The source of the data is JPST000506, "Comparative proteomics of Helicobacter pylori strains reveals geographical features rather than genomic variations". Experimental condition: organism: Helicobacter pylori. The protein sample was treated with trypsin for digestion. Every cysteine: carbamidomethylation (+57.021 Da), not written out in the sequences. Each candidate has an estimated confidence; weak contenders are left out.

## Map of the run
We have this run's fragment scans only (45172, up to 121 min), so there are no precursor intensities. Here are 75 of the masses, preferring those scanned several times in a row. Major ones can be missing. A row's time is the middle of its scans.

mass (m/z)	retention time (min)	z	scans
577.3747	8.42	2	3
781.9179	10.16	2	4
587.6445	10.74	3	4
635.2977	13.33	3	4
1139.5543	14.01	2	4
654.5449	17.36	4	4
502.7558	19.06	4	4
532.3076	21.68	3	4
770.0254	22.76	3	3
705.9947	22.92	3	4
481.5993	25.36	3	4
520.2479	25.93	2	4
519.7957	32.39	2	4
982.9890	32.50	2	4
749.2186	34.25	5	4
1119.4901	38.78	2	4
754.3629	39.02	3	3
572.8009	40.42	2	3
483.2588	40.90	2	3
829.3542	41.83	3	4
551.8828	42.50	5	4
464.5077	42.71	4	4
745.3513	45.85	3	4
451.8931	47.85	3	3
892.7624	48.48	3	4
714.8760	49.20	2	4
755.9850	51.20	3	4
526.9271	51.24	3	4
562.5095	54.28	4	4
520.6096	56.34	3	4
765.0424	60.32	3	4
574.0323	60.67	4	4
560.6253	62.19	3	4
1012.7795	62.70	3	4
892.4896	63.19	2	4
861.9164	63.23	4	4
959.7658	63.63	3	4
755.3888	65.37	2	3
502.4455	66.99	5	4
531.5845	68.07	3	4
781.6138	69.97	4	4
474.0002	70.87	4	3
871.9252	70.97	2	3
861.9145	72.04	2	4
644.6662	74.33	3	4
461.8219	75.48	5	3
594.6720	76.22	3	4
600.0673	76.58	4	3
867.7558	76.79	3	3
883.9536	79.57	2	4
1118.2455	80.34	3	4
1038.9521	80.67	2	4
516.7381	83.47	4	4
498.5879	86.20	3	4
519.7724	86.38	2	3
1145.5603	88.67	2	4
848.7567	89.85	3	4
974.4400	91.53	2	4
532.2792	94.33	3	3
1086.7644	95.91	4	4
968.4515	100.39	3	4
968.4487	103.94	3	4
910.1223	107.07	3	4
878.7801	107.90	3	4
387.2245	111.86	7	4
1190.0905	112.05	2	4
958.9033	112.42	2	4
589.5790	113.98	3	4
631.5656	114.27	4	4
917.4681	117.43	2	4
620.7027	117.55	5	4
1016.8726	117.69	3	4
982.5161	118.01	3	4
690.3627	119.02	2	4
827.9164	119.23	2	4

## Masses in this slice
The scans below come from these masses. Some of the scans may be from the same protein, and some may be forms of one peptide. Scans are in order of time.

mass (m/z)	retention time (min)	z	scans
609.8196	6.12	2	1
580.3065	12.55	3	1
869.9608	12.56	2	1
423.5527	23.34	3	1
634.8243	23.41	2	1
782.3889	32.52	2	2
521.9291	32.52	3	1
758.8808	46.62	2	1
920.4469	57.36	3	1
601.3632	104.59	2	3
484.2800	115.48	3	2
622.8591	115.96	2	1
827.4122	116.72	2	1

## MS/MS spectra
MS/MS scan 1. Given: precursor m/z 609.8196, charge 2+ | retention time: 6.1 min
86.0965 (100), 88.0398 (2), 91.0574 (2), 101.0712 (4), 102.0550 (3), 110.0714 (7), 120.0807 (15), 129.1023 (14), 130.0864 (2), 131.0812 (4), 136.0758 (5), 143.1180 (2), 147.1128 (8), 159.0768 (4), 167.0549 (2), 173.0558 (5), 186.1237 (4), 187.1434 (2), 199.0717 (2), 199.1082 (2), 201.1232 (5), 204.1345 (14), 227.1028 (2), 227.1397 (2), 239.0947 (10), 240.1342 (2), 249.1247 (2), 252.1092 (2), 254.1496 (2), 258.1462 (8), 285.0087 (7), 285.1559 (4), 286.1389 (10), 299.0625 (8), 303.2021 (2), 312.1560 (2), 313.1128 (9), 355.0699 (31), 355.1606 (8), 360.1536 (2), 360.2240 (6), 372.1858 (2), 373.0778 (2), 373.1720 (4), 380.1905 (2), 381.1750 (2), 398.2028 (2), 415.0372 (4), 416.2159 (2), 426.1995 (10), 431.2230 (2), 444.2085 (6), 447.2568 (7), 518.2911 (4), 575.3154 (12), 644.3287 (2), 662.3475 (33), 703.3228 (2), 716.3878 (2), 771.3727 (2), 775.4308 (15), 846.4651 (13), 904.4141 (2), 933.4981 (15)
What each peak is: 147.1128: y1+ +K | 204.1345: y2+ +G | 303.2021: y3+ +V | 360.2240: y4+ +G | 447.2568: y5+ +S | 518.2911: y6+ +A | 575.3154: y7+ +G | 662.3475: y8+ +S | 775.4308: y9+ +I | 846.4651: y10+ +A | 933.4981: y11+ +S | 173.0558: b2+ +DG | 286.1389: b3+ +L | 373.1720: b4+ +S | 444.2085: b5+ +A | 644.3287: b7+ +IS | 129.1023: y1-H2O+ | 130.0864: y1-NH3+ | 186.1237: y2-H2O+ | 355.1606: b4-H2O+ | 426.1995: b5-H2O+ | 88.0398: a1+ | 258.1462: a3+ | 416.2159: a5+ | 131.0812: int SA-CO | 159.0768: int SA | 201.1232: int LS | 86.0965: imm L/I
Sequences that fit:
- DGLSAISGASGVGK	99%

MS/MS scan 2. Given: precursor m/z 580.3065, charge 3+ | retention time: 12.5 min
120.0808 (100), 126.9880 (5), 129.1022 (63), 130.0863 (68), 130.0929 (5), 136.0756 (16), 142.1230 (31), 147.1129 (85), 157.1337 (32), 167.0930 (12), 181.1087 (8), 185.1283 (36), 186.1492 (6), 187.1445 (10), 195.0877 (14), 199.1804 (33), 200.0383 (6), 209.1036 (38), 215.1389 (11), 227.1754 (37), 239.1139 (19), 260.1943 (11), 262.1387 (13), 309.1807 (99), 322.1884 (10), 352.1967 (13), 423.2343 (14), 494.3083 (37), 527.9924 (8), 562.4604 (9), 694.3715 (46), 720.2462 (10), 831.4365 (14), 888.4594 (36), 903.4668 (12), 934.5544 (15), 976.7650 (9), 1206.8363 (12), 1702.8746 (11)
What each peak is: 147.1129: y1+ +K | 260.1943: y2+ +L | 694.3715: y6+ | 831.4365: y7+ +H | 888.4594: y8+ +G | 215.1389: b2+ +IT | 352.1967: b3+ +H | 423.2343: b4+ +A | 129.1022: y1-H2O+ | 130.0863: y1-NH3+ | 187.1445: a2+ | 157.1337: int AL-CO | 167.0930: int GH-CO | 181.1087: int HA-CO | 185.1283: int AL | 195.0877: int GH | 209.1036: int HA | 239.1139: int TH | 322.1884: int HAL | 120.0808: imm F
Sequences that fit:
- ITHALESVGHSAEFLK	99%

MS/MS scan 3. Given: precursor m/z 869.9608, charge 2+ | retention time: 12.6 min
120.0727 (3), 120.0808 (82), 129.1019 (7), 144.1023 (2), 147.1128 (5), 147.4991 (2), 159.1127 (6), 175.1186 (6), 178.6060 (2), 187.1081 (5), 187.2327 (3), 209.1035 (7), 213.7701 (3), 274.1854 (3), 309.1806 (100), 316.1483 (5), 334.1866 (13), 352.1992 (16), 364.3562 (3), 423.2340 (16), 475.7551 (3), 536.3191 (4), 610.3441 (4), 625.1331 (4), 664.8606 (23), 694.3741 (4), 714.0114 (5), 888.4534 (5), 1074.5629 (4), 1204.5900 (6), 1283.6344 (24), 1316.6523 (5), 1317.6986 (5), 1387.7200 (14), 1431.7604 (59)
Same neutral mass as scan 2, in a different charge state and at about the same time. Recurring here: that scan's b3+, b4+, y1+, y6+ and y8+.
What each peak is: 147.1128: y1+ +K | 694.3741: y6+ | 888.4534: y8+ +GH | 1074.5629: y10+ +SV | 1387.7200: y13+ +ALE | 352.1992: b3+ +ITH | 423.2340: b4+ +A | 536.3191: b5+ +L | 129.1019: y1-H2O+ | 334.1866: b3-H2O+ | 316.1483: int ESV | 120.0808: imm F
Sequences that fit:
- ITHALESVGHSAEFLK	90%

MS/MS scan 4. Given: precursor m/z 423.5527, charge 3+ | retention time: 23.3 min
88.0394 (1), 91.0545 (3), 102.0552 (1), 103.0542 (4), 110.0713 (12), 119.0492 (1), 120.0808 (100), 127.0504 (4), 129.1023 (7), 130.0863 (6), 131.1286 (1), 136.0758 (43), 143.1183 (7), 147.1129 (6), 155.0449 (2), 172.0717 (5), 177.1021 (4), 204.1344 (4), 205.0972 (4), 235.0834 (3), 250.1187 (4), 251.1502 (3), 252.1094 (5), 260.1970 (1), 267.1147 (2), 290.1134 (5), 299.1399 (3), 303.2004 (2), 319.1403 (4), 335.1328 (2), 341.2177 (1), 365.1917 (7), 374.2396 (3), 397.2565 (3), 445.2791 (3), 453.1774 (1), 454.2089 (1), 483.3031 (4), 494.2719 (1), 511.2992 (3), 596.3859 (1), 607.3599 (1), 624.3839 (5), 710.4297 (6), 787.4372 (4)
What each peak is: 147.1129: y1+ +K | 260.1970: y2+ +L | 397.2565: y3+ +H | 511.2992: y4+ +N | 624.3839: y5+ +L | 205.0972: b2+ +FG | 319.1403: b3+ +N | 129.1023: y1-H2O+ | 130.0863: y1-NH3+ | 494.2719: y4-NH3+ | 607.3599: y5-NH3+ | 177.1021: a2+ | 172.0717: int GN | 251.1502: int HL | 252.1094: int NH | 335.1328: int GNY | 365.1917: int LNH | 110.0713: imm H | 120.0808: imm F | 136.0758: imm Y
Sequences that fit:
- FGNYYLNHLK	99%

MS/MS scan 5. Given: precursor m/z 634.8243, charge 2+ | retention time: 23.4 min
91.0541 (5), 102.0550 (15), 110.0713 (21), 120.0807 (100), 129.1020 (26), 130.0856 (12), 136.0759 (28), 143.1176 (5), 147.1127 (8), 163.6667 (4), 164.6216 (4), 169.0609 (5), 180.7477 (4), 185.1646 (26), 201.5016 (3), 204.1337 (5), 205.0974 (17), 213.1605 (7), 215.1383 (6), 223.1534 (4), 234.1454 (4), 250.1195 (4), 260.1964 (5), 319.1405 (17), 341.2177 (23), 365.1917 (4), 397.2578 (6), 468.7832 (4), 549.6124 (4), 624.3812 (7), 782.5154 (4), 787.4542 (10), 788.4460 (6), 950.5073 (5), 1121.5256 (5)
The same neutral mass as scan 4, in a different charge state and at about the same time. The peaks in common include that scan's b2+, b3+, y1+, y2+, y3+ and y5+.
What each peak is: 147.1127: y1+ +K | 260.1964: y2+ +L | 397.2578: y3+ +H | 624.3812: y5+ +LN | 787.4542: y6+ +Y | 950.5073: y7+ +Y | 205.0974: b2+ +FG | 319.1405: b3+ +N | 129.1020: y1-H2O+ | 130.0856: y1-NH3+ | 365.1917: int LNH | 110.0713: imm H | 120.0807: imm F | 136.0759: imm Y
Sequences that fit:
- FGNYYLNHLK	99%

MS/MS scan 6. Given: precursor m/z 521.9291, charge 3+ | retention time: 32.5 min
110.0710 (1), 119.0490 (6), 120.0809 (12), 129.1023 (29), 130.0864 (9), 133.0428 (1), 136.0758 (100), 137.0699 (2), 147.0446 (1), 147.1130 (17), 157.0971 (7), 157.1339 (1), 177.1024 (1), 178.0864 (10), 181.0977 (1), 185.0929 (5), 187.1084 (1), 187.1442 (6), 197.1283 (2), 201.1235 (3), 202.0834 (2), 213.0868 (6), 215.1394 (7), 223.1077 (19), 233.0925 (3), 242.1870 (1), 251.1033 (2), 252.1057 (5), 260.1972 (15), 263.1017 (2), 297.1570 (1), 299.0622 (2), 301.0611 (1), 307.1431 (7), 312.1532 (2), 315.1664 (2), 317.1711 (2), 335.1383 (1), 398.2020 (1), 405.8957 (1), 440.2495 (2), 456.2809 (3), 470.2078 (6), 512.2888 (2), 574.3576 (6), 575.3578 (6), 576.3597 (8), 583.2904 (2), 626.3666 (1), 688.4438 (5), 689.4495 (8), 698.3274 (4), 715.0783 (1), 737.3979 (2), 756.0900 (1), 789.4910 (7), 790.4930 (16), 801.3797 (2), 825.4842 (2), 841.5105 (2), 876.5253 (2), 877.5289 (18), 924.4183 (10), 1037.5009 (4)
What each peak is: 147.1130: y1+ +K | 307.1431: y2+ +C | 470.2078: y3+ +Y | 583.2904: y4+ +I | 698.3274: y5+ +D | 924.4183: y7+ +PE | 1037.5009: y8+ +L | 185.0929: b2+ +SP | 129.1023: y1-H2O+ | 130.0864: y1-NH3+ | 157.0971: a2+ | 213.0868: int PD | 242.1870: int KL | 440.2495: int PDVK | 456.2809: int DVKL | 133.0428: imm C(cam) | 136.0758: imm Y
Sequences that fit:
- SPDVKLPEDIYCK	99%

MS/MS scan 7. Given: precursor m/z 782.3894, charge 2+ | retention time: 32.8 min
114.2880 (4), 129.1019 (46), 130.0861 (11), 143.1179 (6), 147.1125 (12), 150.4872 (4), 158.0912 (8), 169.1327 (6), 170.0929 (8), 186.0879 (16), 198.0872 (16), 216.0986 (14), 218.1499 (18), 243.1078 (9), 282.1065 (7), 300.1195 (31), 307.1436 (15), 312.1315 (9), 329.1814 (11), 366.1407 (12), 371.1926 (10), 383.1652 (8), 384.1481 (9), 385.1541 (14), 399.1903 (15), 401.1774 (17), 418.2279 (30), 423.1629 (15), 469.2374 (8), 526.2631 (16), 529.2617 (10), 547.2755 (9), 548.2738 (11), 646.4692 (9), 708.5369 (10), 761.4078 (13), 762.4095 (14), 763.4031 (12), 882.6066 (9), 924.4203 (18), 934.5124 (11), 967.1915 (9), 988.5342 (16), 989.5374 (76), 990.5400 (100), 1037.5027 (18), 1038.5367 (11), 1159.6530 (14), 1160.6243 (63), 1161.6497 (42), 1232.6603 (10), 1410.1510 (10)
The same neutral mass as scan 6, at another charge and at about the same time. Recurring here: that scan's y1+, y2+, y7+ and y8+.
What each peak is: 147.1125: y1+ +K | 307.1436: y2+ +C | 924.4203: y7+ | 1037.5027: y8+ +L | 300.1195: b3+ +SPD | 399.1903: b4+ +V | 129.1019: y1-H2O+ | 130.0861: y1-NH3+ | 282.1065: b3-H2O+ | 371.1926: a4+
Sequences that fit:
- SPDVKLPEDIYCK	90%

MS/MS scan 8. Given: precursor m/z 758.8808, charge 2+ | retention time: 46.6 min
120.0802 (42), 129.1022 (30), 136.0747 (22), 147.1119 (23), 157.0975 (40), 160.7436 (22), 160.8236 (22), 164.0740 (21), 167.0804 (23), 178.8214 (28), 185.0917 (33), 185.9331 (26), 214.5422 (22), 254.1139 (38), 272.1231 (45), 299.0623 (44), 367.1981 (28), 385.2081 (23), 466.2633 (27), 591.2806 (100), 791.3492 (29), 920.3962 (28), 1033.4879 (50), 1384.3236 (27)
What each peak is: 147.1119: y1+ +K | 591.2806: y5+ | 791.3492: y7+ +EA | 920.3962: y8+ +E | 1033.4879: y9+ +L | 185.0917: b2+ +SP | 272.1231: b3+ +S | 385.2081: b4+ +L | 129.1022: y1-H2O+ | 167.0804: b2-H2O+ | 254.1139: b3-H2O+ | 367.1981: b4-H2O+ | 466.2633: b5-H2O+ | 157.0975: a2+
Sequences that fit:
- SPSLVLEEAPMSEK	99%

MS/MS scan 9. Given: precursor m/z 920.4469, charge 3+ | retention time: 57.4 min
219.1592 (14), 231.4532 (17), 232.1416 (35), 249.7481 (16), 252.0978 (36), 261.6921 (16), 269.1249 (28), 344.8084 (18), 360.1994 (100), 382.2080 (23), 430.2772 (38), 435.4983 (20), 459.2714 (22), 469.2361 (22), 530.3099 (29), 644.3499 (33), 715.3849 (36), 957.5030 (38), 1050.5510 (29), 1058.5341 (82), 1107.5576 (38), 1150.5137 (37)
What each peak is: -
Sequences that fit: no reliable match

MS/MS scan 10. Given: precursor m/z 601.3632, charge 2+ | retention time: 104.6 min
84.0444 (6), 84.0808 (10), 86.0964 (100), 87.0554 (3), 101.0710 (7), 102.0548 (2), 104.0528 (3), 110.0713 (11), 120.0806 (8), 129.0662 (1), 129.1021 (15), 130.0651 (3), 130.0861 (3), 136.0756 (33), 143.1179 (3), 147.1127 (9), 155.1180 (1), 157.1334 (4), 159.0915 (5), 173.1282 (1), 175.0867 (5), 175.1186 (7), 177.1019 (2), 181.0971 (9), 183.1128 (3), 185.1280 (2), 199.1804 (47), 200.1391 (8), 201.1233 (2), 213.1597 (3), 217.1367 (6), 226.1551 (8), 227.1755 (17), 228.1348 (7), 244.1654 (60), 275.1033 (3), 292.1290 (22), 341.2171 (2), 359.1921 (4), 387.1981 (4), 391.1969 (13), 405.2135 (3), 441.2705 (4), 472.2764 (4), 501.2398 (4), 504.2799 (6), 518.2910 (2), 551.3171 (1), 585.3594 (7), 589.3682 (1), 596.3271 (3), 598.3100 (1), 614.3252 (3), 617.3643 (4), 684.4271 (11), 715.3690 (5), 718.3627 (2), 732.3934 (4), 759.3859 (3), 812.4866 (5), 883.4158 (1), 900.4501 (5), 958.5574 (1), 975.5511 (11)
What each peak is: 147.1127: y1+ +K | 244.1654: y2+ +P | 359.1921: y3+ +D | 472.2764: y4+ +L | 585.3594: y5+ +I | 684.4271: y6+ +V | 812.4866: y7+ +Q | 975.5511: y8+ +Y | 227.1755: b2+ +LI | 617.3643: b5+ +YQV | 958.5574: b8+ +ILD | 129.1021: y1-H2O+ | 130.0861: y1-NH3+ | 226.1551: y2-H2O+ | 199.1804: a2+ | 589.3682: a5+ | 200.1391: int QV-CO | 213.1597: int VI | 228.1348: int QV | 292.1290: int YQ | 341.2171: int QVI | 391.1969: int YQV | 405.2135: int IYQ | 441.2705: int VILD | 504.2799: int IYQV | 84.0444: imm Q-NH3 | 84.0808: imm K-NH3 | 86.0964: imm L/I | 101.0710: imm Q | 136.0756: imm Y
Sequences that fit:
- LIYQVILDPK	99%

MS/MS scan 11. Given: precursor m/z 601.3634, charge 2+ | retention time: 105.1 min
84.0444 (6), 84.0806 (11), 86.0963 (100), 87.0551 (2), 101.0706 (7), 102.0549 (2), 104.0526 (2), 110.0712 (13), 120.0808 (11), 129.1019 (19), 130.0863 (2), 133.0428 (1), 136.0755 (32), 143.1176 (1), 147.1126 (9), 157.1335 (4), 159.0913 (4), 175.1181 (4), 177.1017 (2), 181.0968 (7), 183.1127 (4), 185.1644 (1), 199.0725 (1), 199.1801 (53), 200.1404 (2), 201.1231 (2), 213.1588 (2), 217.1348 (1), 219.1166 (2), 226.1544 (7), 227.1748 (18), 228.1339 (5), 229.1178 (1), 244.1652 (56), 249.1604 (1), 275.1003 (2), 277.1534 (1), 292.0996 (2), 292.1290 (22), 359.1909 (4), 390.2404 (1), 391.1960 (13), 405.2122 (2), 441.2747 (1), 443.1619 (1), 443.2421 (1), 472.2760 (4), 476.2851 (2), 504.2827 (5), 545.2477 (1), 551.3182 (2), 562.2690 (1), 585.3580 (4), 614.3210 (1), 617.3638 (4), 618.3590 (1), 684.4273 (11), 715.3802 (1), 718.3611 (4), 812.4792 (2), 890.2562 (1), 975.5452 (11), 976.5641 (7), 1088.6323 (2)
The same precursor as scan 10. Recurring here: that scan's y1+, y2+, y3+, y4+, y5+, y6+, y7+ and y8+.
What each peak is: 147.1126: y1+ +K | 244.1652: y2+ +P | 359.1909: y3+ +D | 472.2760: y4+ +L | 585.3580: y5+ +I | 684.4273: y6+ +V | 812.4792: y7+ +Q | 975.5452: y8+ +Y | 1088.6323: y9+ +I | 227.1748: b2+ +LI | 390.2404: b3+ +Y | 617.3638: b5+ +QV | 129.1019: y1-H2O+ | 130.0863: y1-NH3+ | 226.1544: y2-H2O+ | 199.1801: a2+ | 185.1644: int VI-CO | 200.1404: int QV-CO | 201.1231: int LD-CO | 213.1588: int VI | 228.1339: int QV | 229.1178: int LD | 249.1604: int IY-CO | 277.1534: int IY | 292.1290: int YQ | 391.1960: int YQV | 405.2122: int IYQ | 504.2827: int IYQV | 84.0444: imm Q-NH3 | 84.0806: imm K-NH3 | 86.0963: imm L/I | 101.0706: imm Q | 136.0755: imm Y
Sequences that fit:
- LIYQVILDPK	99%

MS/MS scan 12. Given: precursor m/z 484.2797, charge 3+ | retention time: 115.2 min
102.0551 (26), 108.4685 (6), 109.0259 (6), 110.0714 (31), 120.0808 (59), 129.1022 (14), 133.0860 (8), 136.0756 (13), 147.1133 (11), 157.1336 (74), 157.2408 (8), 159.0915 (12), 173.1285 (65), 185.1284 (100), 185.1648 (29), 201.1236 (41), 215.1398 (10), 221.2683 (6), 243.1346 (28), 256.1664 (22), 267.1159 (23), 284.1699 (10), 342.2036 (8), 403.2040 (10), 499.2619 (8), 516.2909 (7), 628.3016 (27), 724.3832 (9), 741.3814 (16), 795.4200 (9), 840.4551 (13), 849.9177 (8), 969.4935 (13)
What each peak is: 147.1133: y1+ +K | 284.1699: y2+ +H | 499.2619: y4+ +NT | 628.3016: y5+ +E | 741.3814: y6+ +L | 840.4551: y7+ +V | 969.4935: y8+ +E | 185.1284: b2+ +IA | 129.1022: y1-H2O+ | 157.1336: a2+ | 215.1398: int LE-CO | 243.1346: int LE | 256.1664: int ALA | 342.2036: int LEV | 102.0551: imm E | 110.0714: imm H
Sequences that fit:
- IALALEVLENTHK	99%

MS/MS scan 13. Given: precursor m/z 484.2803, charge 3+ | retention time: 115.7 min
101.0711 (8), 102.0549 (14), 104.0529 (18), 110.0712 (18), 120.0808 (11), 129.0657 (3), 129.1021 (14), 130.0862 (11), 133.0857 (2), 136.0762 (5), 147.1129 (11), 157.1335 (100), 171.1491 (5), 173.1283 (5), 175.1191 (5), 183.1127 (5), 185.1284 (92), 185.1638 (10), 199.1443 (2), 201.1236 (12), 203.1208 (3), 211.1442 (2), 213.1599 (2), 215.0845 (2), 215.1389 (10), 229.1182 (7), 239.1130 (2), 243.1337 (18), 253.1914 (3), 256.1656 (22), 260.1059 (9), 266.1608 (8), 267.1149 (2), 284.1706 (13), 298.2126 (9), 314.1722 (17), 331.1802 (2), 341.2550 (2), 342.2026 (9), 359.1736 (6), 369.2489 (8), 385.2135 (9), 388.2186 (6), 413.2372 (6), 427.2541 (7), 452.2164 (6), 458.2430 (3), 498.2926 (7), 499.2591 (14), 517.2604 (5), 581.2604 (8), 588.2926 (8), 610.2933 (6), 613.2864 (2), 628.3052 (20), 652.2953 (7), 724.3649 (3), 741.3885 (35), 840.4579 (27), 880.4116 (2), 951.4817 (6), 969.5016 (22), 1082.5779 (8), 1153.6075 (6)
The same precursor as scan 12. Recurring here: scan 12's b2+, y1+, y2+, y4+, y5+, y6+, y7+ and y8+.
What each peak is: 147.1129: y1+ +K | 284.1706: y2+ +H | 499.2591: y4+ +NT | 628.3052: y5+ +E | 741.3885: y6+ +L | 840.4579: y7+ +V | 969.5016: y8+ +E | 1082.5779: y9+ +L | 385.2135: y10+++ +A | 185.1284: b2+ +IA | 298.2126: b3+ +L | 369.2489: b4+ +A | 129.1021: y1-H2O+ | 130.0862: y1-NH3+ | 266.1608: y2-H2O+ | 610.2933: y5-H2O+ | 724.3649: y6-NH3+ | 951.4817: y8-H2O+ | 157.1335: a2+ | 341.2550: a4+ | 185.1638: int VL-CO | 201.1236: int EV-CO | 213.1599: int VL | 215.1389: int LE-CO | 229.1182: int EV | 239.1130: int TH | 243.1337: int LE | 256.1656: int ALA | 314.1722: int ALE | 342.2026: int LEV | 413.2372: int ALEV | 427.2541: int LALE | 102.0549: imm E | 110.0712: imm H
Sequences that fit:
- IALALEVLENTHK	99%

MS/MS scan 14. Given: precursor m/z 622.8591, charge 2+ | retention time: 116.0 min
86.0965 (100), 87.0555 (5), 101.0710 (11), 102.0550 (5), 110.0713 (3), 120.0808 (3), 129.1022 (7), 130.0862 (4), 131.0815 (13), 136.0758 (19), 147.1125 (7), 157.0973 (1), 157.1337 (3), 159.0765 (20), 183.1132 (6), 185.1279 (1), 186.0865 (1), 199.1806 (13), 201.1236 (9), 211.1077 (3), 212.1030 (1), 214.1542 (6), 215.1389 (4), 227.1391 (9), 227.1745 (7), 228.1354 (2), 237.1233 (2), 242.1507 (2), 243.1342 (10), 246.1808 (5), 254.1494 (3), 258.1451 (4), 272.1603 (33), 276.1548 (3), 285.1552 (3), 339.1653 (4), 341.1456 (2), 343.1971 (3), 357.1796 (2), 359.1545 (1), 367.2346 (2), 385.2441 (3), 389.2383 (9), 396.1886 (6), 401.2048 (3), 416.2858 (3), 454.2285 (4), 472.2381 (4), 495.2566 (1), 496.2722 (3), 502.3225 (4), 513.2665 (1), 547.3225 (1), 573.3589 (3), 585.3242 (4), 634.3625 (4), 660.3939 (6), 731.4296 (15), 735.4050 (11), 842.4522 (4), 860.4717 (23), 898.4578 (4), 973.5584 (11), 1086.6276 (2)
What each peak is: 147.1125: y1+ +K | 276.1548: y2+ +E | 389.2383: y3+ +L | 502.3225: y4+ +L | 573.3589: y5+ +A | 660.3939: y6+ +S | 731.4296: y7+ +A | 860.4717: y8+ +E | 973.5584: y9+ +L | 159.0765: b2+ +SA | 272.1603: b3+ +L | 385.2441: b4+ +L | 585.3242: b6+ +EA | 129.1022: y1-H2O+ | 130.0862: y1-NH3+ | 258.1451: y2-H2O+ | 254.1494: b3-H2O+ | 367.2346: b4-H2O+ | 496.2722: b5-H2O+ | 131.0815: a2+ | 157.1337: int AL-CO | 185.1279: int AL | 199.1806: int LL-CO | 215.1389: int LE-CO | 227.1745: int LL | 243.1342: int LE | 343.1971: int ASAL | 359.1545: int EASA | 401.2048: int LEAS | 86.0965: imm L/I | 102.0550: imm E
Sequences that fit:
- SALLEASALLEK	55%
- SALLEASAILEK	40%

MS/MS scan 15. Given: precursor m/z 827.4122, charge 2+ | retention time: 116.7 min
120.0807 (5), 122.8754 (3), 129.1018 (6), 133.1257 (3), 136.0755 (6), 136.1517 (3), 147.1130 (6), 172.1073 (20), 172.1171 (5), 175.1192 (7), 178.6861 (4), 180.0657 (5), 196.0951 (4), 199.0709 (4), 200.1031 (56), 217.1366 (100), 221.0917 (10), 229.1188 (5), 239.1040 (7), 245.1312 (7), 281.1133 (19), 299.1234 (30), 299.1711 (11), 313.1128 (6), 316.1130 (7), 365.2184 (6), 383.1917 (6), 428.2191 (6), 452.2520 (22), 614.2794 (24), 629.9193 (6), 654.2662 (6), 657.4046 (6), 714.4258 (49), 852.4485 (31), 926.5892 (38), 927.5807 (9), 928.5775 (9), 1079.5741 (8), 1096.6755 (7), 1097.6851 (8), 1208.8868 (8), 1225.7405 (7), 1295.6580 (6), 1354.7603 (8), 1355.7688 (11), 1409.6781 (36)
What each peak is: 147.1130: y1+ +K | 365.2184: y3+ +FA | 452.2520: y4+ +S | 852.4485: y8+ | 1079.5741: y10+ +NI | 1295.6580: y12+ +SE | 1409.6781: y14+ +GG | 245.1312: b2+ +MI | 129.1018: y1-H2O+ | 217.1366: a2+ | 120.0807: imm F
Sequences that fit:
- MIGGSENIESAISFAK	90%

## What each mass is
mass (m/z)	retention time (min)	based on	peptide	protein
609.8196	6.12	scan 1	DGLSAISGASGVGK	recN
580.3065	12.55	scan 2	ITHALESVGHSAEFLK	recN
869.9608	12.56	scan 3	ITHALESVGHSAEFLK	recN
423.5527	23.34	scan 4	FGNYYLNHLK	Lytic transglycosylase domain-containing protein (A0AAE7P6R8)
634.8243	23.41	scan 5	FGNYYLNHLK	Lytic transglycosylase domain-containing protein (A0AAE7P6R8)
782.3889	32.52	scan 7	SPDVKLPEDIYCK	Lytic transglycosylase domain-containing protein (A0AAE7P6R8)
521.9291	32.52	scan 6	SPDVKLPEDIYCK	Lytic transglycosylase domain-containing protein (A0AAE7P6R8)
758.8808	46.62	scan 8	SPSLVLEEAPMSEK	a variant or close relative of recN
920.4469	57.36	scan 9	unassigned	-
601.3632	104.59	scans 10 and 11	LIYQVILDPK	Lytic transglycosylase domain-containing protein (A0AAE7P6R8)
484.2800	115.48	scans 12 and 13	IALALEVLENTHK	recN
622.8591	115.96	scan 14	SALLEASALLEK (I or L uncertain)	recN
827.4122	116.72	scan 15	MIGGSENIESAISFAK	recN

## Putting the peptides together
- Scans 1, 2, 3, 8, 12, 13, 14 and 15: 6 peptides of DNA repair protein RecN (recN, O25943) or of its close relatives.
- Scans 4, 5, 6, 7, 10 and 11: 3 peptides of Lytic transglycosylase domain-containing protein (HG562_03680, A0AAE7P6R8). These scans cover residues 82-94, 209-218 and 463-472 of its 560 residues.